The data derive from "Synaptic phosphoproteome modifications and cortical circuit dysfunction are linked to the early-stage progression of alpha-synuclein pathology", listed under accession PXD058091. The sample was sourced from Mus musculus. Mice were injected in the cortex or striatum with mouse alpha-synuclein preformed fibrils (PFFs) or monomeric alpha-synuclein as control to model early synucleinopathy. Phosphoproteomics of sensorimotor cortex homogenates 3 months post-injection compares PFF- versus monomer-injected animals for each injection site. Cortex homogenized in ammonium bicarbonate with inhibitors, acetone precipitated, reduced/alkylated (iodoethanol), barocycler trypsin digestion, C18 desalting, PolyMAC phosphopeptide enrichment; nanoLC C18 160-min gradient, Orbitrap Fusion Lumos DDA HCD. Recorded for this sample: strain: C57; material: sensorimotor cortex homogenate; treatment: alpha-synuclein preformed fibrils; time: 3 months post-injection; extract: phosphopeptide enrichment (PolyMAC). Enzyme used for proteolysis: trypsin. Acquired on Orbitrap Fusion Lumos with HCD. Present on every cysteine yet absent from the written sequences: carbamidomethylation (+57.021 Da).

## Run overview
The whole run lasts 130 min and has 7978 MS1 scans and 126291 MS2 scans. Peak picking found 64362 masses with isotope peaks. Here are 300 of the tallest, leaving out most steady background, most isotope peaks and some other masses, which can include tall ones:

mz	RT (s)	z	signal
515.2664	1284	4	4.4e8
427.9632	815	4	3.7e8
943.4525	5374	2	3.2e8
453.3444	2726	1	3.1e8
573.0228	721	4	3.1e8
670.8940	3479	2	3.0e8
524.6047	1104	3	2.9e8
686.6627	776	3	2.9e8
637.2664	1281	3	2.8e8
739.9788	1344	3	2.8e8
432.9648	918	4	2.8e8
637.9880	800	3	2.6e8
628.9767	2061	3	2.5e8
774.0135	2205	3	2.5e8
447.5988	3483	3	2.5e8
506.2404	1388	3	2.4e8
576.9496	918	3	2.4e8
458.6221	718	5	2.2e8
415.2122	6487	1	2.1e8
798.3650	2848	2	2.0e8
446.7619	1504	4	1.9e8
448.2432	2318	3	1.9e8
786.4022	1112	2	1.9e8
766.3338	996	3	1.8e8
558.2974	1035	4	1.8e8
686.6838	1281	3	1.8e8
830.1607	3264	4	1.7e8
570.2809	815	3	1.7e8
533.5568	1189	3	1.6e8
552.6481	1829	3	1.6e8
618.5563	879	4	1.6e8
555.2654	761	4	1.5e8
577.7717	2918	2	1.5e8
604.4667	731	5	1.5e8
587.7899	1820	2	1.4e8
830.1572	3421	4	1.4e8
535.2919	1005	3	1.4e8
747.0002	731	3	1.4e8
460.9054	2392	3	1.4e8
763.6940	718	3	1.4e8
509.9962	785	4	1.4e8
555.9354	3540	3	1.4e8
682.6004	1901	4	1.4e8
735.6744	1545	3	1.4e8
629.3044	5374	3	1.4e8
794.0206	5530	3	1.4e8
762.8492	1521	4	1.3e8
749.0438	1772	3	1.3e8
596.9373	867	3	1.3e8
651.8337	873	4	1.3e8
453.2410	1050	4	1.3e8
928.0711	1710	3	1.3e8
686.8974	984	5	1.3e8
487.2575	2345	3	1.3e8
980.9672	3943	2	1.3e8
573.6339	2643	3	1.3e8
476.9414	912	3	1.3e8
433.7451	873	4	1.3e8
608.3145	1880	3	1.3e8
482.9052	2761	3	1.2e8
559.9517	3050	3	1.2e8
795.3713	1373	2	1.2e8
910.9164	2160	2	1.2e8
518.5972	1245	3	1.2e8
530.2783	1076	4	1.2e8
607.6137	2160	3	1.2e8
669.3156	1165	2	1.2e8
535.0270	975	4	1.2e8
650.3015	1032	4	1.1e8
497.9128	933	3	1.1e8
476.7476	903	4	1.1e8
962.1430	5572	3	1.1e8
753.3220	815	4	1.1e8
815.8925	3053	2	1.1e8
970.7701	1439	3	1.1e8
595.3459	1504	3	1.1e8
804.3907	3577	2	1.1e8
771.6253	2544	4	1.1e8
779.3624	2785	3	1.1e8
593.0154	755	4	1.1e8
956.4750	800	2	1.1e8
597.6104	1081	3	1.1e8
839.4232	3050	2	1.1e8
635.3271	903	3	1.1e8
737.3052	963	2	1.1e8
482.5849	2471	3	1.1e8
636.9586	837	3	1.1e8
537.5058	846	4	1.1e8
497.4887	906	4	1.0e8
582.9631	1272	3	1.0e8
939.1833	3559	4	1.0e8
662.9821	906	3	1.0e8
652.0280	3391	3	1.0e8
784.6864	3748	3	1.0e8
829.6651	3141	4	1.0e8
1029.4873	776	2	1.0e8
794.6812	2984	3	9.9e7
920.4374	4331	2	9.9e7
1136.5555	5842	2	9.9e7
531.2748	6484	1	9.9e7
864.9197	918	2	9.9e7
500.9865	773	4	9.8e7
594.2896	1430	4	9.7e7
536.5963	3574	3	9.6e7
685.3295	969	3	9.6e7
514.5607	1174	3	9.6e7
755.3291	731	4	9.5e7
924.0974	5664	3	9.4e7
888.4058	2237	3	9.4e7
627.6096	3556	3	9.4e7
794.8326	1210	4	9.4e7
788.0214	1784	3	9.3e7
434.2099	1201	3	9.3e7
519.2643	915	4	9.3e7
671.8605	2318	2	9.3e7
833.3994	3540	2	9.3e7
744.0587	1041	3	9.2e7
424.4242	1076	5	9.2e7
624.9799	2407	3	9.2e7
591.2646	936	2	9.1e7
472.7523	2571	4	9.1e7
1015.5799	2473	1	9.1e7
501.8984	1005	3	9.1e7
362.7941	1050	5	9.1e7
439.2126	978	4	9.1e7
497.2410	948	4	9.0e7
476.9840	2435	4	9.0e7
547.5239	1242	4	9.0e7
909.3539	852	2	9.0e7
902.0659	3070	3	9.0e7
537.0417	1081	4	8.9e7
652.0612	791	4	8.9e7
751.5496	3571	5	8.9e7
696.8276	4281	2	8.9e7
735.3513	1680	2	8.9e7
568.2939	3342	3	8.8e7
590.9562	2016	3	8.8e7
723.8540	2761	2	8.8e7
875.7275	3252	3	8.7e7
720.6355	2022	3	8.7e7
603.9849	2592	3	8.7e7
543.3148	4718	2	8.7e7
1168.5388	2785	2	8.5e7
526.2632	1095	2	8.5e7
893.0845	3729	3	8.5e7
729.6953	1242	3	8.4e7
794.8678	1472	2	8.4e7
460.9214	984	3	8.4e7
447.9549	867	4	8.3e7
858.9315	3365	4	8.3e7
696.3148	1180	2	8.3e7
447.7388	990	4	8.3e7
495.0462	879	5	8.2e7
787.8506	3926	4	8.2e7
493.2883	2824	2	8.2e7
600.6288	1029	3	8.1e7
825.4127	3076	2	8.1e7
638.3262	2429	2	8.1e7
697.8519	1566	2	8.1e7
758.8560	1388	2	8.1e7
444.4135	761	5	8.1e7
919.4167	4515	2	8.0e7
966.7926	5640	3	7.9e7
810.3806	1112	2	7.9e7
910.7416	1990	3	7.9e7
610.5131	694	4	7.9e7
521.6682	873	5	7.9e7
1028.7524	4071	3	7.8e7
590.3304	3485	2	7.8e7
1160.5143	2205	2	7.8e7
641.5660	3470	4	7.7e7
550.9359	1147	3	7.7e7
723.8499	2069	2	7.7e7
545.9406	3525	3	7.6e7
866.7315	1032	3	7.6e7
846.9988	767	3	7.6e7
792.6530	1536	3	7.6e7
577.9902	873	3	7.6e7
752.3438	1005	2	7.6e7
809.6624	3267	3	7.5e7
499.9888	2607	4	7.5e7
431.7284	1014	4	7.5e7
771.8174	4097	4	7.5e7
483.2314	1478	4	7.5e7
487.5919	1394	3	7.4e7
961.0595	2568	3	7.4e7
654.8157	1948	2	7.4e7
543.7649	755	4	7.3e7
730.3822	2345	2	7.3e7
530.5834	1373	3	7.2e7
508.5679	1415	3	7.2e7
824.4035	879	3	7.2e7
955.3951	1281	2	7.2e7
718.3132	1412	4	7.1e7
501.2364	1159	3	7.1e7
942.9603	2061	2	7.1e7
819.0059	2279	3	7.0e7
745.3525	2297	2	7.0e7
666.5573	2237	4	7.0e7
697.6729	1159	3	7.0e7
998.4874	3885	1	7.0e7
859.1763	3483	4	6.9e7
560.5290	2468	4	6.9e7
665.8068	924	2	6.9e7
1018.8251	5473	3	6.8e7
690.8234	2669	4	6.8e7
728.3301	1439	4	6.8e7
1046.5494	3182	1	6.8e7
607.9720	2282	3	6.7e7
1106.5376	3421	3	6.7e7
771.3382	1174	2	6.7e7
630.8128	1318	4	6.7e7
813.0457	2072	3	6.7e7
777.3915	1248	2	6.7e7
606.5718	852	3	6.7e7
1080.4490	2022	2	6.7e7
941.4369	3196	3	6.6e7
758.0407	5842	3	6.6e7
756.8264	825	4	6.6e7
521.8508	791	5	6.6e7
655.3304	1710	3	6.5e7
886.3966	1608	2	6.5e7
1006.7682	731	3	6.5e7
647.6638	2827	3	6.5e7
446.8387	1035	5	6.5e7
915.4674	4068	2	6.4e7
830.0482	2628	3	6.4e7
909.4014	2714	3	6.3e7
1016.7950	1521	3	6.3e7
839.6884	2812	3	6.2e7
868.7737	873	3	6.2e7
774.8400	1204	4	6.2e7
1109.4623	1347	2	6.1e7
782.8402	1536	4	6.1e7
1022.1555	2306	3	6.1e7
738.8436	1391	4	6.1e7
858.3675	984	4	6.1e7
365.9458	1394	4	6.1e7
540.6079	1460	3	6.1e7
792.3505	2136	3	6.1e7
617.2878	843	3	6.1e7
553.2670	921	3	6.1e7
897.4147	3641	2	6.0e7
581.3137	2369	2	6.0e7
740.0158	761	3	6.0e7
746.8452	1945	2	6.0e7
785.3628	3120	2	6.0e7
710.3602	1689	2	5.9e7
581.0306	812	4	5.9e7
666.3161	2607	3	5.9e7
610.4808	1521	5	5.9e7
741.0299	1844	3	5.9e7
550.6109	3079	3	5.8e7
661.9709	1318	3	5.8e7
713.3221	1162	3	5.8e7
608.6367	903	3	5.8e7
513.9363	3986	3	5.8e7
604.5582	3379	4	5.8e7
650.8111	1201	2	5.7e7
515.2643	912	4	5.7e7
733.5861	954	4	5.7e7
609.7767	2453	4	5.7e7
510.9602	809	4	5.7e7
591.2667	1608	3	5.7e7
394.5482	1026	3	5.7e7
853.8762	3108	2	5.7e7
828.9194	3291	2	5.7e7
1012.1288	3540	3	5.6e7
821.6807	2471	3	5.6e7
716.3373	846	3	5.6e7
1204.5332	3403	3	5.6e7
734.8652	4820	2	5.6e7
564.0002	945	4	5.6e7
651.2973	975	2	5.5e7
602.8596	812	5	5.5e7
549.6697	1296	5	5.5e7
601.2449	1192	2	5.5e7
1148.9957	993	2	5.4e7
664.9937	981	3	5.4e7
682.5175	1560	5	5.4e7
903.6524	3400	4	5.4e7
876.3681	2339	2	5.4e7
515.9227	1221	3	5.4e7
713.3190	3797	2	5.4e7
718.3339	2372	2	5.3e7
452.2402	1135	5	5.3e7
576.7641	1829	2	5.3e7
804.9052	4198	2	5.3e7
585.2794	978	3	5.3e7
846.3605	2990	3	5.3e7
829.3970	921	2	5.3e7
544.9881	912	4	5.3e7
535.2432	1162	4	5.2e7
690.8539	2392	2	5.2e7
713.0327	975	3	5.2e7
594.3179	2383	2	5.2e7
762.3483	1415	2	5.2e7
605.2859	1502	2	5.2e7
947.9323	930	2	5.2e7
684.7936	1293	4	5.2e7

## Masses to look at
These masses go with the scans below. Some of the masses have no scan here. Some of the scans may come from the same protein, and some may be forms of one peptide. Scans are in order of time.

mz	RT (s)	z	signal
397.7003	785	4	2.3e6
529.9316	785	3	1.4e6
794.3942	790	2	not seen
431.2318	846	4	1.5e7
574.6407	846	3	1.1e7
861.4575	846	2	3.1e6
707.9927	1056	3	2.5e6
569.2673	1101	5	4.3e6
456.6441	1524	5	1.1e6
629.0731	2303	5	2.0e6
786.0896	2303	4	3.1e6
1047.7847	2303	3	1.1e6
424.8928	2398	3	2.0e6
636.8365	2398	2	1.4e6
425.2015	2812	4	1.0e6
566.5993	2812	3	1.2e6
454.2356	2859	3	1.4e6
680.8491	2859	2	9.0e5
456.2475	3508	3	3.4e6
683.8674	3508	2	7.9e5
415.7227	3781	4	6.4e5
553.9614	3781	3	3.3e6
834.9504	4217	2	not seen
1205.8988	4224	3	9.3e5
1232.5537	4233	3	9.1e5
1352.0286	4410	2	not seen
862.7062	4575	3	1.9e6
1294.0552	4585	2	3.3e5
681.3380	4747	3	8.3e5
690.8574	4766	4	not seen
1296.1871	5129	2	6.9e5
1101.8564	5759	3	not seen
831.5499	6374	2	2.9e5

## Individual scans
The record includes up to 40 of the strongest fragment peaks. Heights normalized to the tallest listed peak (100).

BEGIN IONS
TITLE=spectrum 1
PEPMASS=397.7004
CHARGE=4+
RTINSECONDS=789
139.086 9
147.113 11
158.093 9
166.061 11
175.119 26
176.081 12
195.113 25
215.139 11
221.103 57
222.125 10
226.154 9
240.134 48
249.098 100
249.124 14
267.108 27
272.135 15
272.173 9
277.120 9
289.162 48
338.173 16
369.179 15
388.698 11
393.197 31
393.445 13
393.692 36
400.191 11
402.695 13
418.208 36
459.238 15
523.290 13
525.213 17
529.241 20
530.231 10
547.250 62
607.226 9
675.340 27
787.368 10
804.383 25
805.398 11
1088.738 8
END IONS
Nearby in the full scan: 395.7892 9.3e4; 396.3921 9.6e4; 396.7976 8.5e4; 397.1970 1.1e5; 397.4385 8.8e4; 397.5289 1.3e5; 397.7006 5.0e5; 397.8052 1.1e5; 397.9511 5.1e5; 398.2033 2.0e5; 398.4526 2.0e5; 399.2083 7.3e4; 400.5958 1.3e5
Likeliest peptide: EHFEKLEKEENR
Match probability: 0.99
Alternatives: nothing close
Peak identities: b2-H2O+ = 249.098 | y4+ = 547.250 | y2+ = 289.162 | y6-H2O++ = 393.692 | y3+ = 418.208 | p-H2O++++ = 393.197 | b2+ = 267.108 | y5+ = 675.340 | y1+ = 175.119 | y6+ = 804.383 | y4-H2O+ = 529.241 | b4-H2O+ = 525.213 | y5++ = 338.173 | y7++ = 459.238 | y2-NH3+ = 272.135 | internal-FE-CO = 249.124 | y6++ = 402.695 | y8++ = 523.290 | p-NH3++++ = 393.445 | y3-H2O+ = 400.191 | internal-FE = 277.120 | y1-NH3+ = 158.093

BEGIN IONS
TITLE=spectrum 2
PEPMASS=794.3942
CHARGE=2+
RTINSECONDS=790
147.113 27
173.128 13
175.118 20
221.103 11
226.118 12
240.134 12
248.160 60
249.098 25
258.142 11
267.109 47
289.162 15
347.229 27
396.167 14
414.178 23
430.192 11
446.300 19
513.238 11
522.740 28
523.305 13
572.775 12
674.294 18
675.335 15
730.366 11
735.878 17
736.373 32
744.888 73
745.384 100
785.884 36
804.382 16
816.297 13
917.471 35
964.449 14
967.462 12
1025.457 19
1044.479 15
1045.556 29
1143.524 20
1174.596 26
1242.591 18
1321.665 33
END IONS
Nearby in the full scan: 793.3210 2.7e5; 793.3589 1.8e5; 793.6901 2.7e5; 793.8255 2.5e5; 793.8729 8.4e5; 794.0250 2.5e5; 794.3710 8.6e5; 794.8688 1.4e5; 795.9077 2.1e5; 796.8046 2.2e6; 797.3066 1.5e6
The same neutral mass as scan 1, at another charge and at about the same time. Recurring here: scan 1's b2+, y1+, y2+, y5+ and y6+.
Likeliest peptide: EHFEKLEKEENR
Match probability: 0.99
Alternatives: nothing close
Peak identities: b2+ = 267.109 | p-NH3++ = 785.884 | y7+ = 917.471 | y10+ = 1321.665 | y8+ = 1045.556 | y9+ = 1174.596 | b2-H2O+ = 249.098 | b3+ = 414.178 | y1+ = 175.118 | y6+ = 804.382 | y5+ = 675.335 | y2+ = 289.162 | b3-H2O+ = 396.167

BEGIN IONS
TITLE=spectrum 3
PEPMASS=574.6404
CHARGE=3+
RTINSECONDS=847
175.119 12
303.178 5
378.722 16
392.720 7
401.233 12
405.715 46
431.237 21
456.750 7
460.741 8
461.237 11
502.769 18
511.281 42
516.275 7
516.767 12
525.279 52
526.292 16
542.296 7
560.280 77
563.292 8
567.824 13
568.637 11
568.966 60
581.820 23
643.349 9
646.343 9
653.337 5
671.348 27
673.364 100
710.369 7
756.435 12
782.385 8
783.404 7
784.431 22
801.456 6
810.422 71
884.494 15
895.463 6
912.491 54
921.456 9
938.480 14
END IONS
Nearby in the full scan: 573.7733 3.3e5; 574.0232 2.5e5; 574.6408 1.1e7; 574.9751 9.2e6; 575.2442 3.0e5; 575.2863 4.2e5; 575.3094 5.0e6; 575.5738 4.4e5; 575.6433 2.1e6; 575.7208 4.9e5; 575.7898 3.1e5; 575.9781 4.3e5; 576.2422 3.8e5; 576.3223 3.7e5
Likeliest peptide: RKQEELQHLEQQR
Match probability: 0.99
Alternatives: nothing close
Peak identities: y5+ = 673.364 | y4+ = 560.280 | y6+ = 810.422 | p-NH3+++ = 568.966 | b7+ = 912.491 | b8++ = 525.279 | y6++ = 405.715 | b5+ = 671.348 | b9++ = 581.820 | b6+ = 784.431 | y3+ = 431.237 | a7+ = 884.494 | y7+ = 938.480 | b8-NH3++ = 516.767 | y1+ = 175.119 | a6+ = 756.435 | p-H2O+++ = 568.637 | b10++ = 646.343 | y7-NH3+ = 921.456 | a5+ = 643.349 | y7-H2O++ = 460.741 | b8-H2O++ = 516.275 | y12++ = 783.404 | b6++ = 392.720 | b7++ = 456.750 | b11++ = 710.369 | b7-NH3+ = 895.463 | b5-H2O+ = 653.337 | y2+ = 303.178

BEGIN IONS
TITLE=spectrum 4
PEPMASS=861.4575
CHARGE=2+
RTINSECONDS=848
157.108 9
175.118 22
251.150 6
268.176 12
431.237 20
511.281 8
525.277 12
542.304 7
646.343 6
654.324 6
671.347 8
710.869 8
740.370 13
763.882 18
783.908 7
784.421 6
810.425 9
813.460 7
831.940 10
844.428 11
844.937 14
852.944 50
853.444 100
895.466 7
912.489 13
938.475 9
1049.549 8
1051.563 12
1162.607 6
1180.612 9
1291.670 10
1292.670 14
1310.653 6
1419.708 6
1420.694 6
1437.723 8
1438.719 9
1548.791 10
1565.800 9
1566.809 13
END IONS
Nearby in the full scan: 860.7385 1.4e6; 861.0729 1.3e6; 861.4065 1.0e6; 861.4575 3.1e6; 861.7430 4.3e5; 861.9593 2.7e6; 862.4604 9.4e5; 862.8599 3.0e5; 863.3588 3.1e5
Same neutral mass as scan 3, in a different charge state and at about the same time. The peaks in common include scan 3's b6+, b7+, b8++, b10++, y1+, y3+, y6+ and y7+.
Likeliest peptide: RKQEELQHLEQQR
Match probability: 0.99
Alternatives: nothing close
Peak identities: p-NH3++ isotope = 853.444 | p-NH3++ = 852.944 | y1+ = 175.118 | y3+ = 431.237 | b10+ isotope = 1292.670 | y12+ isotope = 1566.809 | b7+ = 912.489 | b8++ = 525.277 | b2-NH3+ = 268.176 | y8+ = 1051.563 | b10+ = 1291.670 | y12-NH3+ = 1548.791 | y12+ = 1565.800 | y7+ = 938.475 | y6+ = 810.425 | y9+ = 1180.612 | y11+ isotope = 1438.719 | y1-H2O+ = 157.108 | b5+ = 671.347 | y11+ = 1437.723 | b8+ = 1049.549 | b4+ = 542.304 | b7-NH3+ = 895.466 | internal-HL = 251.150 | b5-NH3+ = 654.324 | b11+ = 1419.708 | y9-H2O+ = 1162.607 | y11-NH3+ = 1420.694 | b10++ = 646.343 | b6+ = 784.421

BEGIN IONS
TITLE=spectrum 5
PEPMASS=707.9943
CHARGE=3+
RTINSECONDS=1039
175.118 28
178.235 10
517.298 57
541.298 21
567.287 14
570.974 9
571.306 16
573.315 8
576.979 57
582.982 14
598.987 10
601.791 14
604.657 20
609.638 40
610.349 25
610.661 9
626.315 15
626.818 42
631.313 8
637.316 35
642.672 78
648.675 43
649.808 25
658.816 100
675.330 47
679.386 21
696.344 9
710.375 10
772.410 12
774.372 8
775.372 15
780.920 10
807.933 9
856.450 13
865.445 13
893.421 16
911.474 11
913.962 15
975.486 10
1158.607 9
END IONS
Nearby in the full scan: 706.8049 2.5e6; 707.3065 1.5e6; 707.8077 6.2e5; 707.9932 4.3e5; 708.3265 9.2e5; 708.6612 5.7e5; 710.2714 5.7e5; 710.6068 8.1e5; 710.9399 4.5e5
Likeliest peptide: GGT[+79.9663]PAGSTRGS[+79.9663]PTRPNPPVR
Match probability: 0.75
Alternatives: GGT[+79.9663]PAGS[+79.9663]TRGSPTRPNPPVR 0.10; GGT[+79.9663]PAGST[+79.9663]RGSPTRPNPPVR 0.05
The doubt is over which residue is modified.
Peak identities for the leading candidate: y9++ = 517.298 | p-H3PO4+++ = 675.330 | y17+++ = 609.638 | y1+ = 175.118 | y6+ = 679.386 | y17++ = 913.962 | y15-H3PO4++ = 780.920

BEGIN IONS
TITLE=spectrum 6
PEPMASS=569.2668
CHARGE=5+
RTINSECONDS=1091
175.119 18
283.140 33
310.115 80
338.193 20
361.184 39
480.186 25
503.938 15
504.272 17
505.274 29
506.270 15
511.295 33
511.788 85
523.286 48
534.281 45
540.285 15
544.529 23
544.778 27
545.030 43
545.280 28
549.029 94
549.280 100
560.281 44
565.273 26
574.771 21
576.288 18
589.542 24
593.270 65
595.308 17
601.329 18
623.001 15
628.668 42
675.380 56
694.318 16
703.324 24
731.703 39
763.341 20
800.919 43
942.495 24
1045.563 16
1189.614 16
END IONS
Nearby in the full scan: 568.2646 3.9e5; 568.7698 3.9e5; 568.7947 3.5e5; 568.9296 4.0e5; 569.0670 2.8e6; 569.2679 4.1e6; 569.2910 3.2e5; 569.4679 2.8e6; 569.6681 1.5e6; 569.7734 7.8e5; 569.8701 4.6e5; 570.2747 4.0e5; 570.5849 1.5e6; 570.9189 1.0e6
Likeliest peptide: unknown

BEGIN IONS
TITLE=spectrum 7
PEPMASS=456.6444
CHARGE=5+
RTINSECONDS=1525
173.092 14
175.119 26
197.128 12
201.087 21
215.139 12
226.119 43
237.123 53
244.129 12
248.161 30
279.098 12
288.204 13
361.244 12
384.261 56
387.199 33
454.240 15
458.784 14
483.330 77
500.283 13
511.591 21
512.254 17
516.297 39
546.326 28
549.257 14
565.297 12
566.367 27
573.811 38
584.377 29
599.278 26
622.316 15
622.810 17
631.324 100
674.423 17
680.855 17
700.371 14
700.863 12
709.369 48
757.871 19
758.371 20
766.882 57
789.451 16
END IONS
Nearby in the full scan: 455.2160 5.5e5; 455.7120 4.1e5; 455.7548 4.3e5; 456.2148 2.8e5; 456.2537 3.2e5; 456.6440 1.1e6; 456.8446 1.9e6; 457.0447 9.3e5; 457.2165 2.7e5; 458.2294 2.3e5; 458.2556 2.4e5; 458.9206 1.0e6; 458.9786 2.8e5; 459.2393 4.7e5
Likeliest peptide: no peptide assigned

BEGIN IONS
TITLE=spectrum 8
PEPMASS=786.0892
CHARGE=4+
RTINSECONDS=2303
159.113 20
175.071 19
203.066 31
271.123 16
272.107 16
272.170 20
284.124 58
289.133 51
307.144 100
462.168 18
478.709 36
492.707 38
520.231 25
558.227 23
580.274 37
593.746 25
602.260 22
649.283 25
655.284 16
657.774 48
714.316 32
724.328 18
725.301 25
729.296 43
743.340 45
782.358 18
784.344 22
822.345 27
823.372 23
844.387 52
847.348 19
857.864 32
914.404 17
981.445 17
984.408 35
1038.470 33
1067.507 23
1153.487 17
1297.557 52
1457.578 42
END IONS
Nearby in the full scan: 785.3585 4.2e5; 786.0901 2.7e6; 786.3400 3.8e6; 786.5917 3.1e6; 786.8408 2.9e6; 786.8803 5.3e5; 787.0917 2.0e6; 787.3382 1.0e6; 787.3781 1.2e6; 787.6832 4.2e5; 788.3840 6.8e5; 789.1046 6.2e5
Likeliest peptide: DSVCKPCHMAQLASVCGSDGHTYSSVCK
Match probability: 0.99
Alternatives: nothing close
Peak identities: y2+ = 307.144 | b3-H2O+ = 284.124 | y12+ = 1297.557 | y7+ = 844.387 | y2-H2O+ = 289.133 | b11++ = 657.774 | y6+ = 743.340 | y13++ = 729.296 | y13+ = 1457.578 | b8++ = 492.707 | y5+ = 580.274 | b8+ = 984.408 | y9+ = 1038.470 | b12++ = 714.316 | y16++ = 857.864 | b2+ = 203.066 | y15++ = 822.345 | b10++ = 593.746 | y12++ = 649.283 | b9++ = 558.227 | b14-H2O++ = 784.344 | a2+ = 175.071 | b7+ = 847.348 | b4+ = 462.168 | y10+ = 1153.487 | y8+ = 981.445 | y17++ = 914.404

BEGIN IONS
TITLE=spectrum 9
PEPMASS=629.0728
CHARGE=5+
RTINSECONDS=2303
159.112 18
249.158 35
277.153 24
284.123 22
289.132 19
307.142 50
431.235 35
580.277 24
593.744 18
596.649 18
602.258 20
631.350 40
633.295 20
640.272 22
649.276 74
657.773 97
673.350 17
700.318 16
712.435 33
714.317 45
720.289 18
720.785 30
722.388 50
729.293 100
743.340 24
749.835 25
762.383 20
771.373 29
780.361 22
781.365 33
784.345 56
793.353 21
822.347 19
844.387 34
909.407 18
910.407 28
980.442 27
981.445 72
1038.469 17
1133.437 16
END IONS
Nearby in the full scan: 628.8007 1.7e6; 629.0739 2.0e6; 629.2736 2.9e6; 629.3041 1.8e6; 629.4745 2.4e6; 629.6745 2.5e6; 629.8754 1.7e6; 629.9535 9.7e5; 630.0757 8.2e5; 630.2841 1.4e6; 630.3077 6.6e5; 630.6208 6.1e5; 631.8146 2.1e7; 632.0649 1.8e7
The same neutral mass as scan 8, in a different charge state and at about the same time. Shared peaks include scan 8's y5+, y6+, y7+, y8+, y9+, y12++, y13++ and y15++.
Likeliest peptide: DSVCKPCHMAQLASVCGSDGHTYSSVCK
Match probability: 0.99
Alternatives: nothing close
Peak identities: y13++ = 729.293 | b11++ = 657.773 | y12++ = 649.276 | y8+ = 981.445 | b14-H2O++ = 784.345 | y2+ = 307.142 | b12++ = 714.317 | y7+ = 844.387 | y13-NH3++ = 720.785 | b13++ = 749.835 | y6+ = 743.340 | y5+ = 580.277 | b3-H2O+ = 284.123 | y12-H2O++ = 640.272 | b14++ = 793.353 | y2-H2O+ = 289.132 | y15++ = 822.347 | b10++ = 593.744 | y13-H2O++ = 720.289 | y9+ = 1038.469
Apparently also in the isolation window: YLAEFATGNDR, charge 2, m/z 628.80; its peaks: b2+ = 277.153 | y6+ = 633.295 | y7+ = 780.361 | y8+ = 909.407 | y9+ = 980.442

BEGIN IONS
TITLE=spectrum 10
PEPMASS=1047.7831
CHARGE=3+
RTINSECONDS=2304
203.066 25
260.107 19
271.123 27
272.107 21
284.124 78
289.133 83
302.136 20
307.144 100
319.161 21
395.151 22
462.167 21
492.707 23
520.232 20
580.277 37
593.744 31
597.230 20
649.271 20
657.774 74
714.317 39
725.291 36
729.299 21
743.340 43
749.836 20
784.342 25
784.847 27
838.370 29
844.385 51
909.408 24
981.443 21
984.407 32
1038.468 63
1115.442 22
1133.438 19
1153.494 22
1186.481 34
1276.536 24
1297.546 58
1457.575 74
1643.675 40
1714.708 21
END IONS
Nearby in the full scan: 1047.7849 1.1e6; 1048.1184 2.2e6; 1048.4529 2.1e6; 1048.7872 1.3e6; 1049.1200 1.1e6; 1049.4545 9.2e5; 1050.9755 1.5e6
The same neutral mass as scan 9, at another charge and at about the same time. Recurring here: scan 9's y2+, y5+, y6+, y7+, y8+, y9+, y12++ and y13++.
Likeliest peptide: DSVCKPCHMAQLASVCGSDGHTYSSVCK
Match probability: 0.99
Alternatives: nothing close
Peak identities: y2+ = 307.144 | y2-H2O+ = 289.133 | b3-H2O+ = 284.124 | y13+ = 1457.575 | b11++ = 657.774 | y9+ = 1038.468 | y12+ = 1297.546 | y7+ = 844.385 | y6+ = 743.340 | y15+ = 1643.675 | b12++ = 714.317 | y5+ = 580.277 | internal-PCHMAQ = 725.291 | b10+ = 1186.481 | b8+ = 984.407 | b10++ = 593.744 | b14-NH3++ = 784.847 | b14-H2O++ = 784.342 | b2+ = 203.066 | y23++ = 1276.536 | b8++ = 492.707 | y10+ = 1153.494 | b9+ = 1115.442 | internal-PCH = 395.151 | b4+ = 462.167 | y8+ = 981.443 | y13++ = 729.299 | y16+ = 1714.708 | b13++ = 749.836 | internal-PCHMA = 597.230 | b3+ = 302.136 | y12++ = 649.271 | internal-VC = 260.107

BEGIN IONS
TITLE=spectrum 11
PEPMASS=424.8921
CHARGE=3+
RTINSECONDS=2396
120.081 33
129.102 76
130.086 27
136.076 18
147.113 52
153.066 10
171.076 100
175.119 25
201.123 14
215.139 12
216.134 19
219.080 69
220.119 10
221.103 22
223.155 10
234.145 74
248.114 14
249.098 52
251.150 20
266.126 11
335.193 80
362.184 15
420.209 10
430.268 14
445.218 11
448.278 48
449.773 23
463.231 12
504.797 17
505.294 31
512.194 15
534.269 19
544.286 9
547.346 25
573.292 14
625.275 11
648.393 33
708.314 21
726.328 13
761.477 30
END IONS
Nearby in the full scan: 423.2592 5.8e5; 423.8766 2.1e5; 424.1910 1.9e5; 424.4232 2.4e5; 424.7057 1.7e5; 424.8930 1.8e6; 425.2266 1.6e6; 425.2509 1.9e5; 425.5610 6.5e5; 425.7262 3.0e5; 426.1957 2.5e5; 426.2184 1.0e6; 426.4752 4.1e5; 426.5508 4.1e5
Likeliest peptide: DMQHLTVLTSK
Match probability: 0.99
Alternatives: nothing close
Peak identities: y3+ = 335.193 | y1-H2O+ = 129.102 | y2+ = 234.145 | a2+ = 219.080 | y1+ = 147.113 | y4+ = 448.278 | y6+ = 648.393 | y7+ = 761.477 | y1-NH3+ = 130.086 | y5+ = 547.346 | y8++ = 449.773 | b6-H2O+ = 708.314 | internal-HL = 251.150 | y2-H2O+ = 216.134 | y9-H2O++ = 504.797 | b4+ = 512.194 | y4-H2O+ = 430.268 | internal-TV = 201.123 | b6+ = 726.328 | internal-LT = 215.139 | b5+ = 625.275 | internal-QH = 266.126 | internal-HL-CO = 223.155

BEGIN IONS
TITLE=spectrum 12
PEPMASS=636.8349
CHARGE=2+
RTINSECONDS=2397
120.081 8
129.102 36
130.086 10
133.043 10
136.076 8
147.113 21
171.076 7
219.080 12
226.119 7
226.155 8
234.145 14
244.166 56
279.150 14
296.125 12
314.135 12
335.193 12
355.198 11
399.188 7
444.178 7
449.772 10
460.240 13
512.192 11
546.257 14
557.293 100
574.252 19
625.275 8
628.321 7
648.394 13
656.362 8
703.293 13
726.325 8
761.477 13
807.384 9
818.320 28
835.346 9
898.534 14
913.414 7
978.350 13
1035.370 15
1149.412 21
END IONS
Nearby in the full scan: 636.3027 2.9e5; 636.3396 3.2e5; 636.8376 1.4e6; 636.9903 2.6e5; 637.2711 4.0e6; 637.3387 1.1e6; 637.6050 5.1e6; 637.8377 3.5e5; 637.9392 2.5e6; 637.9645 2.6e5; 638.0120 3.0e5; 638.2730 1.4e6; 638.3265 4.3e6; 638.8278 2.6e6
Same neutral mass as scan 11, at another charge and at about the same time. Recurring here: scan 11's b5+, b6+, y1+, y2+, y3+, y6+, y7+ and y8++.
Likeliest peptide: DMQHLTVLTSK
Match probability: 0.99
Alternatives: nothing close
Peak identities: y1-H2O+ = 129.102 | y1+ = 147.113 | y2+ = 234.145 | y8+ = 898.534 | y7+ = 761.477 | y6+ = 648.394 | y3+ = 335.193 | a2+ = 219.080 | b4+ = 512.192 | y1-NH3+ = 130.086 | y8++ = 449.772 | b7-H2O+ = 807.384 | b6+ = 726.325 | b5+ = 625.275 | p-NH3++ = 628.321

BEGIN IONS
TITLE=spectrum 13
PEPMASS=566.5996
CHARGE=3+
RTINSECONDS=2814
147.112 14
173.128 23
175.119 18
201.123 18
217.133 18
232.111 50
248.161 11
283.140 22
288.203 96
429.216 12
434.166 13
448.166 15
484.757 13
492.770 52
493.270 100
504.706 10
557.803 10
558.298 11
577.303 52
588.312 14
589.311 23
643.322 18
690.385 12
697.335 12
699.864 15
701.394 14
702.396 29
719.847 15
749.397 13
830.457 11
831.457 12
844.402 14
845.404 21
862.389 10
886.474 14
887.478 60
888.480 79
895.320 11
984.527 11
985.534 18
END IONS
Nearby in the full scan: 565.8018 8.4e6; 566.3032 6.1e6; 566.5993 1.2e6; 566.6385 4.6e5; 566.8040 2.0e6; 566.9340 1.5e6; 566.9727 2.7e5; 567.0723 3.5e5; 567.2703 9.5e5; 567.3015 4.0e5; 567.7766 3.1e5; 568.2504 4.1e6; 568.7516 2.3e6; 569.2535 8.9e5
Likeliest peptide: CVDDHMHLIPTMTK
Match probability: 0.90
Alternatives: nothing close
Peak identities: y5+ = 577.303 | a2+ = 232.111 | y12++ = 719.847 | b7++ = 448.166 | y1+ = 147.112 | y6+ = 690.385 | y2+ = 248.161 | b7+ = 895.320 | b8++ = 504.706

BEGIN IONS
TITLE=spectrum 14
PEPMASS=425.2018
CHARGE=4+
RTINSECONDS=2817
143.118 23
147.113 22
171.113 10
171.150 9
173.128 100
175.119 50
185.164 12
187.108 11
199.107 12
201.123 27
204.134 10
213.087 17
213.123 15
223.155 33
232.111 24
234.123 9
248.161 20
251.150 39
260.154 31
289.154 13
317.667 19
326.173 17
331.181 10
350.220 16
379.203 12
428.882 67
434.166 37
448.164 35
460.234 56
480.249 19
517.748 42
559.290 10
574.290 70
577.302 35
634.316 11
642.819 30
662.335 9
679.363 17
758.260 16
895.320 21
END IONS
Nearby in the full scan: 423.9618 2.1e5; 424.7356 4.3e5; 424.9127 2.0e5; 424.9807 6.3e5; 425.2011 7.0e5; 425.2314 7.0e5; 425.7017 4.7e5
Same neutral mass as scan 13, in a different charge state and at about the same time. Recurring here: scan 13's b7+, b7++, y1+, y2+ and y5+.
Likeliest peptide: CVDDHMHLIPTMTK
Match probability: 0.99
Alternatives: nothing close
Peak identities: b7++ = 448.164 | y5+ = 577.302 | a2+ = 232.111 | y1+ = 147.113 | b7+ = 895.320 | y2+ = 248.161 | y4+ = 480.249 | b6+ = 758.260 | y5++ = 289.154 | y3+ = 379.203 | y5-H2O+ = 559.290 | y11++ = 662.335

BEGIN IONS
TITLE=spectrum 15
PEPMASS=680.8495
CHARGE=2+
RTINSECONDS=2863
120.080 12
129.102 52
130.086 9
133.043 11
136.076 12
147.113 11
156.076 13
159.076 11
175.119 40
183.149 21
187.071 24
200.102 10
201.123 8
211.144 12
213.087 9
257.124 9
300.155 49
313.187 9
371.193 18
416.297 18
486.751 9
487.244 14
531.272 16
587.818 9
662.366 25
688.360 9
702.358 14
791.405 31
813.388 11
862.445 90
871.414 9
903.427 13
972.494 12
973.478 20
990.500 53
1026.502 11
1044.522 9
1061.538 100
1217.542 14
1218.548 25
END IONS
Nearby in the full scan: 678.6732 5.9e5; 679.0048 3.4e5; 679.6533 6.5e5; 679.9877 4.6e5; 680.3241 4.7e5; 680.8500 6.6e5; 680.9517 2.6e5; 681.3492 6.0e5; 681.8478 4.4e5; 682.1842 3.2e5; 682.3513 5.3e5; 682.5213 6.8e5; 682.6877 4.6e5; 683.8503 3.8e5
Likeliest peptide: DAIAQAEMDLKR
Match probability: 0.99
Alternatives: nothing close
Peak identities: y9+ = 1061.538 | y7+ = 862.445 | y8+ = 990.500 | b3+ = 300.155 | y1+ = 175.119 | y6+ = 791.405 | y5+ = 662.366 | b2+ = 187.071 | y8-NH3+ = 973.478 | b4+ = 371.193 | y3+ = 416.297 | y9++ = 531.272 | y8-NH3++ = 487.244 | y8-H2O+ = 972.494 | a2+ = 159.076 | internal-AQ = 200.102 | internal-IAQ = 313.187 | y9-NH3+ = 1044.522 | y8-H2O++ = 486.751 | y10++ = 587.818

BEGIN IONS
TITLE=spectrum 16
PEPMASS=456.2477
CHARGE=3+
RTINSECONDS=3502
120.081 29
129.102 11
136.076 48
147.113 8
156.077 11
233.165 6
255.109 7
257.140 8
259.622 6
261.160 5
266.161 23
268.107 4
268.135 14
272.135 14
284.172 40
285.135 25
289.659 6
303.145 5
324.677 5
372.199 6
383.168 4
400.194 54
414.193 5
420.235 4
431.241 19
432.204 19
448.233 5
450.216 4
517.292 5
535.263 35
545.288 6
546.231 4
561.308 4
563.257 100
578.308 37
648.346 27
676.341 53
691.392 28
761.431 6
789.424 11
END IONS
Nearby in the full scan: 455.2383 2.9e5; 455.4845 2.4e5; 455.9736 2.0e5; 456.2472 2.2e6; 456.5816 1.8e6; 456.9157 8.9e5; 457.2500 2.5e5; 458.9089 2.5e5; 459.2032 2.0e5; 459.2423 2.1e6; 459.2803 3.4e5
Likeliest peptide: DRQYLLFFHK
Match probability: 0.99
Alternatives: nothing close
Peak identities: b4+ = 563.257 | b3+ = 400.194 | b5+ = 676.341 | imm. Y = 136.076 | y2+ = 284.172 | y4+ = 578.308 | a4+ = 535.263 | imm. F = 120.081 | y5+ = 691.392 | a5+ = 648.346 | internal-FH = 285.135 | y2-H2O+ = 266.161 | y3+ = 431.241 | internal-FFH = 432.204 | b2+ = 272.135 | y1-H2O+ = 129.102 | b6+ = 789.424 | internal-FH-CO = 257.140 | y1+ = 147.113 | b2-NH3+ = 255.109 | a6+ = 761.431 | a3+ = 372.199 | internal-LF-CO = 233.165 | internal-LFFH = 545.288 | y4++ = 289.659 | internal-RQY = 448.233 | internal-LF = 261.160 | b4-NH3+ = 546.231 | b3-NH3+ = 383.168

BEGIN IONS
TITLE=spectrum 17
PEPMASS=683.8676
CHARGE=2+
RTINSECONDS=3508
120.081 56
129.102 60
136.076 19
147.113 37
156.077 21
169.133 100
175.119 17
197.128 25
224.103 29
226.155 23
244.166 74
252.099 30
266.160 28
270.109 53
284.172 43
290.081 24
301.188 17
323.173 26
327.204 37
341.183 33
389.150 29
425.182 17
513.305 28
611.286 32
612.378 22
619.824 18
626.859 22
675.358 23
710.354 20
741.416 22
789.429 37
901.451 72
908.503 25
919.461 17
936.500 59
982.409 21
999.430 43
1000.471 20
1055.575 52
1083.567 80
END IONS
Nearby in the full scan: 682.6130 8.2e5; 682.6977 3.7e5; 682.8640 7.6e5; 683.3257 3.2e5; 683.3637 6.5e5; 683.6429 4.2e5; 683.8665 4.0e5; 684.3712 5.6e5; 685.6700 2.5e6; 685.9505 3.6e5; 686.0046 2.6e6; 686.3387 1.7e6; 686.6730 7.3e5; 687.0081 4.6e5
Same neutral mass as scan 16, in a different charge state and at about the same time. The peaks in common include scan 16's b6+, y1+ and y2+.
Likeliest peptide: DRQYLLFFHK
Match probability: 0.90
Alternatives: nothing close
Peak identities: b8+ = 1083.567 | y1-H2O+ = 129.102 | b7+ = 936.500 | imm. F = 120.081 | a8+ = 1055.575 | y2+ = 284.172 | y1+ = 147.113 | b6+ = 789.429 | y2-H2O+ = 266.160 | a7+ = 908.503 | p-NH3++ = 675.358 | imm. Y = 136.076 | b7-NH3+ = 919.461

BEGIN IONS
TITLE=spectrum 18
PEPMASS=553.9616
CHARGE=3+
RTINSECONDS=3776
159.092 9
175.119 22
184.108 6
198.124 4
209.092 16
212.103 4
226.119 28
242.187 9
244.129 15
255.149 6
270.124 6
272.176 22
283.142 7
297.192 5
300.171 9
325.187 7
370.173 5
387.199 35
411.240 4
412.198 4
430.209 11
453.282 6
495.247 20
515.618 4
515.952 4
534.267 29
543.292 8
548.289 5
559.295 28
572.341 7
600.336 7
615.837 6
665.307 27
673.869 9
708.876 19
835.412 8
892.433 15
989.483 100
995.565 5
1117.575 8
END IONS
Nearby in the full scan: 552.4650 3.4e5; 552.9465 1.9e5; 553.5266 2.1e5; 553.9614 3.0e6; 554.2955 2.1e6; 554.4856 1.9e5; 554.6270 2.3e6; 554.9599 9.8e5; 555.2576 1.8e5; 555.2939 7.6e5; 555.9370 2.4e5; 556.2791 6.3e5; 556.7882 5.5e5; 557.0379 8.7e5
Likeliest peptide: DKWLKPGGLMFPDR
Match probability: 0.99
Alternatives: nothing close
Peak identities: y9+ = 989.483 | y3+ = 387.199 | y4+ = 534.267 | y10++ = 559.295 | b2-H2O+ = 226.119 | y5+ = 665.307 | internal-WL-CO = 272.176 | y1+ = 175.119 | y9++ = 495.247 | y12++ = 708.876 | b2+ = 244.129 | y8+ = 892.433 | b3+ = 430.209 | internal-WL = 300.171 | imm. W = 159.092 | internal-LK = 242.187 | y10+ = 1117.575 | y7+ = 835.412 | b4+ = 543.292 | internal-PGGL = 325.187 | y11++ = 615.837 | b9+ = 995.565 | y3-NH3+ = 370.173 | p-NH3+++ = 548.289 | y13+++ isotope = 515.952 | b3-H2O+ = 412.198 | y13+++ = 515.618 | internal-PGG = 212.103

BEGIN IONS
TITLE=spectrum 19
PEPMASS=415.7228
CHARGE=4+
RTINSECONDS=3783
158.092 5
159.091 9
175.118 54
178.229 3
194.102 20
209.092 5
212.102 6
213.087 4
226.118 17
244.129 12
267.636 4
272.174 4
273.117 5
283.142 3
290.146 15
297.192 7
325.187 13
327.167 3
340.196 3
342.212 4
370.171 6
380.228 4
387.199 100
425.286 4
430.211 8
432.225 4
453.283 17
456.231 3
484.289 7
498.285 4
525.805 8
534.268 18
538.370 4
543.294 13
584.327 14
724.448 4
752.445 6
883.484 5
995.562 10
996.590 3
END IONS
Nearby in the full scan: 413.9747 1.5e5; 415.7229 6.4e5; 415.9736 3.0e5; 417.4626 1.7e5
The same neutral mass as scan 18, in a different charge state and at about the same time. Shared peaks include that scan's b2+, b3+, b4+, b9+, y1+, y3+ and y4+.
Likeliest peptide: DKWLKPGGLMFPDR
Match probability: 0.99
Alternatives: nothing close
Peak identities: y3+ = 387.199 | y1+ = 175.118 | y3++ = 194.102 | y4+ = 534.268 | b2-H2O+ = 226.118 | y2+ = 290.146 | b4+ = 543.294 | internal-PGGL = 325.187 | b2+ = 244.129 | b9+ = 995.562 | imm. W = 159.091 | b3+ = 430.211 | y3-NH3+ = 370.171 | internal-PGG = 212.102 | y2-NH3+ = 273.117 | y1-NH3+ = 158.092 | b9++ = 498.285 | internal-PD = 213.087 | y4++ = 267.636 | internal-KPGG = 340.196

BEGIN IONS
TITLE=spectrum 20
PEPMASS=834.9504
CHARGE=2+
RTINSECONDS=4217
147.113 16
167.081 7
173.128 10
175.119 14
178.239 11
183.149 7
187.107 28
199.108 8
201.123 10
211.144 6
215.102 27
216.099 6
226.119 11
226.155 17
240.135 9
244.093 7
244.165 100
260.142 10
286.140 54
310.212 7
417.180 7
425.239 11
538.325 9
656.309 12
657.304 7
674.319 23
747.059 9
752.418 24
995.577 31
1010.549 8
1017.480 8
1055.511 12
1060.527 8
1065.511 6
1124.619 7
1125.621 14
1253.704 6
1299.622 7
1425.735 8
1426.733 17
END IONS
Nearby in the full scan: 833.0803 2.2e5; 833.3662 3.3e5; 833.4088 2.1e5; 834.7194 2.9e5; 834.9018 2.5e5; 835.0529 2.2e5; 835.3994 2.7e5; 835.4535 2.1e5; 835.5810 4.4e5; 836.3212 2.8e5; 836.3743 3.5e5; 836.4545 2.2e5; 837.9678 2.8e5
Likeliest peptide: DVAMKEPLVDIVDPK
Match probability: 0.99
Alternatives: nothing close
Peak identities: y2+ = 244.165 | b3+ = 286.140 | y9+ = 995.577 | a2+ = 187.107 | b2+ = 215.102 | b6+ = 674.319 | y2-H2O+ = 226.155 | y1+ = 147.113 | b6-H2O+ = 656.309 | internal-PLVD = 425.239 | internal-MK = 260.142 | internal-PLVDI = 538.325 | b13+ = 1425.735 | internal-PL-CO = 183.149 | y10+ = 1124.619 | internal-PLV = 310.212 | b4+ = 417.180 | internal-PL = 211.144

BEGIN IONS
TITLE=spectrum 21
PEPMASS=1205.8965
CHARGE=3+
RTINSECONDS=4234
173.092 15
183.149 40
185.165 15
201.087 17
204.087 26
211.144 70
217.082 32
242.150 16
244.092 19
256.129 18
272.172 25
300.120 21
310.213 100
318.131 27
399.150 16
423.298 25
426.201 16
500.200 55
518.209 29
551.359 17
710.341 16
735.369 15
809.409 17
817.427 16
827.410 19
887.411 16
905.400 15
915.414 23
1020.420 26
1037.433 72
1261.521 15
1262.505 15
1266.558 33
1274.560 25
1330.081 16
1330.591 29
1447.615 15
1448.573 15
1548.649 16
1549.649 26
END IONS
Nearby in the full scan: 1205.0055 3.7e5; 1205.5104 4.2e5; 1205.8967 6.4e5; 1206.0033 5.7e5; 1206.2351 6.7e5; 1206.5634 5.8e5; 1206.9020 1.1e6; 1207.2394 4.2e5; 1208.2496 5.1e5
Likeliest peptide: EATDTPIVIQPASATETTQLTADSHPSYHTDGFN
Match probability: 0.60
Alternatives: nothing close
Peak identities: internal-PIV = 310.213 | y9+ = 1037.433 | b5-H2O+ = 500.200 | y25-NH3++ isotope = 1330.591 | b5+ = 518.209 | internal-TDT = 318.131 | y14+ isotope = 1549.649 | y9-NH3+ = 1020.420 | internal-PIVI = 423.298 | y24++ = 1274.560 | internal-TDT-H2O = 300.120 | b8+ = 827.410 | internal-PAS = 256.129 | b2+ = 201.087 | b8-H2O+ = 809.409 | internal-PIVIQ = 551.359 | b4-H2O+ = 399.150 | y25-NH3++ = 1330.081 | b7-H2O+ = 710.341 | y14+ = 1548.649 | a2+ = 173.092 | y11+ = 1261.521

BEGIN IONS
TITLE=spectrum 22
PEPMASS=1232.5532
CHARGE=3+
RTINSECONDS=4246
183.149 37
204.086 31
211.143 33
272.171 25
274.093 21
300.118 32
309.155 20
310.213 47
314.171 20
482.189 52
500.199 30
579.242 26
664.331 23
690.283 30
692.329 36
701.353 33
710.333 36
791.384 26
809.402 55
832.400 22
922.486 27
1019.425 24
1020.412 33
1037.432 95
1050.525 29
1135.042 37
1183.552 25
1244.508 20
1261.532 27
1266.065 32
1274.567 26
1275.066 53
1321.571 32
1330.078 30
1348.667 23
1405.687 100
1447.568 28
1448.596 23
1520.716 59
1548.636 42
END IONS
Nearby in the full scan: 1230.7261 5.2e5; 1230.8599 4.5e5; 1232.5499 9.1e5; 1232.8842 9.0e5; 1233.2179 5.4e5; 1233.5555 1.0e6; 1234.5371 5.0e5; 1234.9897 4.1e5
Likeliest peptide: EATDT[+79.9663]PIVIQPASATETTQLTADSHPSYHTDGFN
Match probability: 0.75
Alternatives: EAT[+79.9663]DTPIVIQPASATETTQLTADSHPSYHTDGFN 0.10
The doubt is over which residue is modified.
Peak identities for the leading candidate: y9+ = 1037.432 | b8-H3PO4+ = 809.402 | y24++ isotope = 1275.066 | internal-PIV = 310.213 | y14+ = 1548.636 | internal-PI-CO = 183.149 | b7-H3PO4+ = 710.333 | internal-PI = 211.143 | y9-NH3+ = 1020.412 | y24-NH3++ = 1266.065 | y6+ = 690.283 | y25-NH3++ = 1330.078 | b5-H3PO4+ = 500.199 | b9-H3PO4+ = 922.486 | y11+ = 1261.532 | y24++ = 1274.567 | y10-NH3++ = 579.242 | y9-H2O+ = 1019.425 | y11-NH3+ = 1244.508

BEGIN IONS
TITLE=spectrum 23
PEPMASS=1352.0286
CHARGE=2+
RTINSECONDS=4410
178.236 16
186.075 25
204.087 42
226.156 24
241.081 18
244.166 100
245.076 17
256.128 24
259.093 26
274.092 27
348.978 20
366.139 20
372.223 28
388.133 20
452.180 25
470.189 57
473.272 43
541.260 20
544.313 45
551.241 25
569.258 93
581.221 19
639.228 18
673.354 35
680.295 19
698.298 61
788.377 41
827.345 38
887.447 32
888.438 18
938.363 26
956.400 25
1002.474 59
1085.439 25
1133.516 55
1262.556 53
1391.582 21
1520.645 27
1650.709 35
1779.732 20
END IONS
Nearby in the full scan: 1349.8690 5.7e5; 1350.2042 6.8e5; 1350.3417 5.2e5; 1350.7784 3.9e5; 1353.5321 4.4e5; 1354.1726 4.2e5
Likeliest peptide: GDLS[+79.9663]DVEEEEEEEMDVDEATGAPK
Match probability: 0.99
Alternatives: nothing close
Peak identities: y2+ = 244.166 | b6-H3PO4+ = 569.258 | b7-H3PO4+ = 698.298 | y10+ = 1002.474 | b5-H3PO4+ = 470.189 | y11+ = 1133.516 | y12+ = 1262.556 | y6+ = 544.313 | y5+ = 473.272 | y8+ = 788.377 | b8-H3PO4+ = 827.345 | y7+ = 673.354 | y9+ = 887.447 | y4+ = 372.223 | y14+ = 1520.645 | internal-EE = 259.093 | y2-H2O+ = 226.156 | internal-EEE = 388.133 | internal-EE-H2O = 241.081 | internal-DE = 245.076

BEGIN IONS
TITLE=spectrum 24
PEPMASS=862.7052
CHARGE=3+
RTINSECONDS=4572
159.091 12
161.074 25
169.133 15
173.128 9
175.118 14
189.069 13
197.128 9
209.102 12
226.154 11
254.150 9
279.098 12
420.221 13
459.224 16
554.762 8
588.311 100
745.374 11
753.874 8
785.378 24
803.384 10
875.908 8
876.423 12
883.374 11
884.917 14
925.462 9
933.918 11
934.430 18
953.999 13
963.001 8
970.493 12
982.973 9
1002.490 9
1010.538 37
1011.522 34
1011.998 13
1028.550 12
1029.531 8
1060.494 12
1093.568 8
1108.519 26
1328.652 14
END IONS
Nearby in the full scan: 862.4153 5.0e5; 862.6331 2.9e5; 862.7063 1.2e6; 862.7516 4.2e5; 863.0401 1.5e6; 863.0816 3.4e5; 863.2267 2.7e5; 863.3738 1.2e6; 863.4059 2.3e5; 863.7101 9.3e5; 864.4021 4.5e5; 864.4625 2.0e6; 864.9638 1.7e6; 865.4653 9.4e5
Likeliest peptide: GMYDGPVFDLT[+79.9663]TTPKGGT[+79.9663]PAGSTR
Match probability: 0.65
Alternatives: GMYDGPVFDLTTT[+79.9663]PKGGT[+79.9663]PAGSTR 0.20
The doubt is over which residue is modified.
Peak identities for the leading candidate: y6+ = 588.311 | y11-H3PO4+ = 1010.538 | y11+ = 1108.519 | a2+ = 161.074 | y9-H3PO4+ = 785.378 | internal-PVFD = 459.224 | internal-PV-CO = 169.133 | y1+ = 175.118 | y17-H3PO4++ = 884.917 | b2+ = 189.069 | y4+ = 420.221 | internal-YD = 279.098 | y20++ = 1060.494 | internal-PK = 226.154 | y9+ = 883.374 | y17++ = 933.918 | b15-H3PO4++ = 803.384 | y19-H3PO4++ = 982.973 | internal-PV = 197.128 | internal-GPV = 254.150 | y15-H3PO4++ = 753.874 | y11++ = 554.762

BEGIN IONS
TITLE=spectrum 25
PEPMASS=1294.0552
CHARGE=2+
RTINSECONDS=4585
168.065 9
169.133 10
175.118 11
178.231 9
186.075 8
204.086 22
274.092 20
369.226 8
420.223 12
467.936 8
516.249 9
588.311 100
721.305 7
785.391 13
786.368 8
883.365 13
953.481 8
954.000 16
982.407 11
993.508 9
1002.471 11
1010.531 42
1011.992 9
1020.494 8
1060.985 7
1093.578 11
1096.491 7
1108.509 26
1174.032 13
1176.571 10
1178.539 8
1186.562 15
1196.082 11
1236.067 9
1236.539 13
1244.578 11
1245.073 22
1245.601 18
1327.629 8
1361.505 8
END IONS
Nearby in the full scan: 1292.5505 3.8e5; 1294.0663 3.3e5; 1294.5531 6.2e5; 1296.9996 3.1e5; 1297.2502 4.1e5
Likeliest peptide: GMYDGPVFDLTTT[+79.9663]PKGGT[+79.9663]PAGSTR selected as M+1
Match probability: 0.60
Alternatives: GMYDGPVFDLT[+79.9663]TTPKGGT[+79.9663]PAGSTR selected as M+1 0.20; GMY[+79.9663]DGPVFDLTTTPKGGT[+79.9663]PAGSTR selected as M+1 0.05
The doubt is over which residue is modified.
Peak identities for the leading candidate: y6+ = 588.311 | y11-H3PO4+ = 1010.531 | y11+ = 1108.509 | p-H3PO4++ isotope = 1245.073 | y9-H3PO4+ = 785.391 | y9+ = 883.365 | y4+ = 420.223 | y1+ = 175.118 | b9+ = 982.407 | p-H3PO4++ = 1244.578 | b11-H2O+ = 1178.539

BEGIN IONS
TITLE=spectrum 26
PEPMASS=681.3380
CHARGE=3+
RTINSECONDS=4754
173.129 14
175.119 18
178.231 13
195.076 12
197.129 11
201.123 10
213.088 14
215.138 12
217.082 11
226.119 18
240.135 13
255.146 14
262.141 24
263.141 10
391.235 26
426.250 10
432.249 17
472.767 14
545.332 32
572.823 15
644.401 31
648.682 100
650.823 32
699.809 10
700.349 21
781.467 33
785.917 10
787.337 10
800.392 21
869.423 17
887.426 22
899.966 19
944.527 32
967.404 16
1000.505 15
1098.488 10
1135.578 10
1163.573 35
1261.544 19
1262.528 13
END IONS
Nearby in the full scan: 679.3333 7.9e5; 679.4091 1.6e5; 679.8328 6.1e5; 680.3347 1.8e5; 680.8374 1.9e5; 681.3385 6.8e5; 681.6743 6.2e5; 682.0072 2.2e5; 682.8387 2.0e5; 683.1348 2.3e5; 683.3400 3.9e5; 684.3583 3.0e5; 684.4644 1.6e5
Likeliest peptide: RSLS[+79.9663]TSGESLYHVLGLDK
Match probability: 0.45
Alternatives: RS[+79.9663]LSTSGESLYHVLGLDK 0.25; RSLSTS[+79.9663]GESLYHVLGLDK 0.15; RSLST[+79.9663]SGESLYHVLGLDK 0.10
The doubt is over which residue is modified.
Peak identities for the leading candidate: p-H3PO4+++ = 648.682 | b11-H3PO4+ = 1163.573 | y7+ = 781.467 | y5+ = 545.332 | y8+ = 944.527 | b12-H3PO4++ = 650.823 | y6+ = 644.401 | y7++ = 391.235 | y2+ = 262.141 | b9-H3PO4+ = 887.426 | b8-H3PO4+ = 800.392 | b13-H3PO4++ = 700.349 | b11+ = 1261.544 | y4+ = 432.249 | b10-H3PO4+ = 1000.505 | y10++ = 572.823 | y8++ = 472.767 | internal-SL-CO = 173.129 | internal-ES = 217.082 | b12++ = 699.809 | b4-H3PO4+ = 426.250 | internal-SL = 201.123 | b10+ = 1098.488

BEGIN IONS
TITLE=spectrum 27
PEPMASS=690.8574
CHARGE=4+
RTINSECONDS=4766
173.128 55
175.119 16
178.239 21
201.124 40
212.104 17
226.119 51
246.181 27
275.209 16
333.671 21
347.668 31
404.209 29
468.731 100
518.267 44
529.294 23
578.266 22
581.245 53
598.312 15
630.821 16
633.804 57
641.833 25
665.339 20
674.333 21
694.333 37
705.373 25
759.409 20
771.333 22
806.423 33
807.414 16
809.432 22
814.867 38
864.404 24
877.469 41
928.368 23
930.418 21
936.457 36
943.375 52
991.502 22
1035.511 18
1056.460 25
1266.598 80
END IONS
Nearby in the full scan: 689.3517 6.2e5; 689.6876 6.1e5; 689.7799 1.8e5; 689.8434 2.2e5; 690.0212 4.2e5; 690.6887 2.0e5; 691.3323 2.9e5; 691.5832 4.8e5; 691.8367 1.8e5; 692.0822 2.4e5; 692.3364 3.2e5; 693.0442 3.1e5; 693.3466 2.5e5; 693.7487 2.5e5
Likeliest peptide: SLST[-18.0106]SGESLYHVLGLDKNATSDDIKK
Match probability: 0.10
Alternatives: SLS[-18.0106]TSGESLYHVLGLDKNATSDDIKK 0.10; SLSTS[-18.0106]GESLYHVLGLDKNATSDDIKK 0.10; SLSTSGES[-18.0106]LYHVLGLDKNATSDDIKK 0.10
The doubt is over which residue is modified.
Peak identities for the leading candidate: a2+ = 173.128 | y8+ = 877.469 | b2+ = 201.124 | y7+ = 806.423 | y6+ = 705.373 | y9+ = 991.502 | y14++ = 759.409 | y2+ = 275.209

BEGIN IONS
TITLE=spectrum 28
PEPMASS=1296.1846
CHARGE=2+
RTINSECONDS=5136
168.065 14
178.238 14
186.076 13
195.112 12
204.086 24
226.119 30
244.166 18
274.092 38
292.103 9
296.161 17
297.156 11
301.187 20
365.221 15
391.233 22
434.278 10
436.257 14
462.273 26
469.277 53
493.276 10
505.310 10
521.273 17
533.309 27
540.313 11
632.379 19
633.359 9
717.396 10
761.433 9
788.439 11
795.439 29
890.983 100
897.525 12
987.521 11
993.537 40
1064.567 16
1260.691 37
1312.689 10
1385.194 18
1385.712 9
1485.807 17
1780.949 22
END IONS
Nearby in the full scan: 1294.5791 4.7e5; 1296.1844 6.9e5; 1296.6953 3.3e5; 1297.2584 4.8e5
Likeliest peptide: APVPASELLDAKILS[+79.9663]RAQFDQLK selected as M+1
Match probability: 0.15
Alternatives: RHYLFDVQRNNIALALEVTYR 0.10
More than one sequence is compatible with the scan.
Peak identities for the leading candidate: b10+ = 993.537 | b11+ = 1064.567 | b4+ = 365.221 | b5+ = 436.257 | y8-H2O+ = 987.521

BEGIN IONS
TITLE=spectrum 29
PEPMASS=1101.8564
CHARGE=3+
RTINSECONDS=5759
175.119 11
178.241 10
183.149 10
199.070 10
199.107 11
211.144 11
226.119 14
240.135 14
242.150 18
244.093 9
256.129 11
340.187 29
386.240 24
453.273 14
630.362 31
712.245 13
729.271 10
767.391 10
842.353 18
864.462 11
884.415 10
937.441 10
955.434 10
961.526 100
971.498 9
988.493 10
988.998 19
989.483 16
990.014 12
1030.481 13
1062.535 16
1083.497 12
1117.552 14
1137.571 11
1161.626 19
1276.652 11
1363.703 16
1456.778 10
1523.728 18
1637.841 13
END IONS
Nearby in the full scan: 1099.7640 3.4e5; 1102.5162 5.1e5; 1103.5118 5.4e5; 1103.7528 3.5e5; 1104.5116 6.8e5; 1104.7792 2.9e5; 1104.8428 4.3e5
Likeliest peptide: AS[+79.9663]TDNEELLQFPLELCSDSLPPHPFPAAK
Match probability: 0.55
Alternatives: AST[+79.9663]DNEELLQFPLELCSDSLPPHPFPAAK 0.30
The doubt is over which residue is modified.
Peak identities for the leading candidate: y9+ = 961.526 | y6+ = 630.362 | internal-PLE = 340.187 | y4+ = 386.240 | y18++ isotope = 988.998 | y11+ = 1161.626 | y14+ = 1523.728 | b8-H3PO4+ = 842.353 | internal-LQ = 242.150 | y13+ = 1363.703 | internal-PAA = 240.135 | y20-NH3++ = 1117.552 | internal-PLEL = 453.273 | b10-H3PO4+ = 1083.497 | y8+ = 864.462 | internal-PL = 211.144 | y12+ = 1276.652 | internal-PL-CO = 183.149 | b7-H3PO4+ = 729.271 | b9-H3PO4+ = 955.434 | y18++ = 988.493 | internal-NE = 244.093

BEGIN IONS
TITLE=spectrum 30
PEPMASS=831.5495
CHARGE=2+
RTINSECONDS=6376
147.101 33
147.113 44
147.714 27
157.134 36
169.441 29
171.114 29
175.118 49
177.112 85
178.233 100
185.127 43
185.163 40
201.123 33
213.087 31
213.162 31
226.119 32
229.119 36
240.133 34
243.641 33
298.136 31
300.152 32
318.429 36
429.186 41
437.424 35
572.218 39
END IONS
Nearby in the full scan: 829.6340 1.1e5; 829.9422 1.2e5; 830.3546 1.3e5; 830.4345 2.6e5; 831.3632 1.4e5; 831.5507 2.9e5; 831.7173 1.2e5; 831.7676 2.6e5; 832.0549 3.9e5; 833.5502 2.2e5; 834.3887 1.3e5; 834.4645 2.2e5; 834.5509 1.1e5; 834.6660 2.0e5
Likeliest peptide: none found

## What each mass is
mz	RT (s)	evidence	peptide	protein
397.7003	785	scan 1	EHFEKLEKEENR	Prkar1b
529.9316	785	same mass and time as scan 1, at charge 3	EHFEKLEKEENR	Prkar1b
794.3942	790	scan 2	EHFEKLEKEENR	Prkar1b
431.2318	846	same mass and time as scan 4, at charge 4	RKQEELQHLEQQR	Plec
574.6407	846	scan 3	RKQEELQHLEQQR	Plec
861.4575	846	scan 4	RKQEELQHLEQQR	Plec
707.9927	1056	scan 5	GGT[+79.9663]PAGSTRGS[+79.9663]PTRPNPPVR (site uncertain)	Dpysl3
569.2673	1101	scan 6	unlabelled	-
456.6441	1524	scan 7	unlabelled	-
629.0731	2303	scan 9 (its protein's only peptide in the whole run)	DSVCKPCHMAQLASVCGSDGHTYSSVCK	Spock2 (rests on one peptide)
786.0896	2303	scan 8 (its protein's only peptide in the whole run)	DSVCKPCHMAQLASVCGSDGHTYSSVCK	Spock2 (rests on one peptide)
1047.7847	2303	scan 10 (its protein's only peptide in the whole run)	DSVCKPCHMAQLASVCGSDGHTYSSVCK	Spock2 (rests on one peptide)
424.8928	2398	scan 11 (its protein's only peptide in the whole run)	DMQHLTVLTSK	Pcsk2 (rests on one peptide)
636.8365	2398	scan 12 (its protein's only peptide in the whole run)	DMQHLTVLTSK	Pcsk2 (rests on one peptide)
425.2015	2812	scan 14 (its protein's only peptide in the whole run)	CVDDHMHLIPTMTK	Fam136a (rests on one peptide)
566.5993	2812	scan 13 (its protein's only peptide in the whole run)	CVDDHMHLIPTMTK	Fam136a (rests on one peptide)
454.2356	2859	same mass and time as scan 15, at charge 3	DAIAQAEMDLKR	Mcu
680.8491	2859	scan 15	DAIAQAEMDLKR	Mcu
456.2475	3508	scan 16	DRQYLLFFHK	Mcu
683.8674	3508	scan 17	DRQYLLFFHK	Mcu
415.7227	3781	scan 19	DKWLKPGGLMFPDR	Prmt8
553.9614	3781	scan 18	DKWLKPGGLMFPDR	Prmt8
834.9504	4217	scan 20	DVAMKEPLVDIVDPK	Prmt8
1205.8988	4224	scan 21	EATDTPIVIQPASATETTQLTADSHPSYHTDGFN (uncertain)	Dnajc5, if the peptide is right
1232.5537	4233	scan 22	EATDT[+79.9663]PIVIQPASATETTQLTADSHPSYHTDGFN (site uncertain)	Dnajc5
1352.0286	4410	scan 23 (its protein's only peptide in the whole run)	GDLS[+79.9663]DVEEEEEEEMDVDEATGAPK	Sin3a (rests on one peptide)
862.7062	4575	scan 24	GMYDGPVFDLT[+79.9663]TTPKGGT[+79.9663]PAGSTR (site uncertain)	Dpysl3
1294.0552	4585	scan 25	GMYDGPVFDLTTT[+79.9663]PKGGT[+79.9663]PAGSTR selected as M+1 (site uncertain)	Dpysl3
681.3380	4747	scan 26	RSLS[+79.9663]TSGESLYHVLGLDK (site uncertain)	Dnajc5
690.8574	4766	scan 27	SLST[-18.0106]SGESLYHVLGLDKNATSDDIKK (only a guess)	Dnajc5, if the peptide is right
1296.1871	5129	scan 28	APVPASELLDAKILS[+79.9663]RAQFDQLK selected as M+1 (only a guess)	Plec, if the peptide is right
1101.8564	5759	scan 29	AS[+79.9663]TDNEELLQFPLELCSDSLPPHPFPAAK (site uncertain)	C2cd5
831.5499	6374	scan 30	unlabelled	-

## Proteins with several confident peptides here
- Scans 5, 24 and 25: 2 peptides of Dihydropyrimidinase-related protein 3 (Dpysl3, Q62188). These scans cover residues 497-531 of its 570 residues.
- Scans 15, 16 and 17: 2 peptides of Calcium uniporter protein, mitochondrial (Mcu, Q3UMR5). These scans cover residues 295-304 and 321-332 of its 350 residues.
- Scans 18, 19 and 20: 2 peptides of Protein arginine N-methyltransferase 8 (Prmt8, Q6PAK3). These scans cover residues 205-218 and 252-266 of its 394 residues.
- Scans 22 and 26: 2 peptides of DnaJ homolog subfamily C member 5 (Dnajc5, P60904). These scans cover residues 7-24 and 165-198 of its 198 residues. Scans 21 and 27 may belong here too.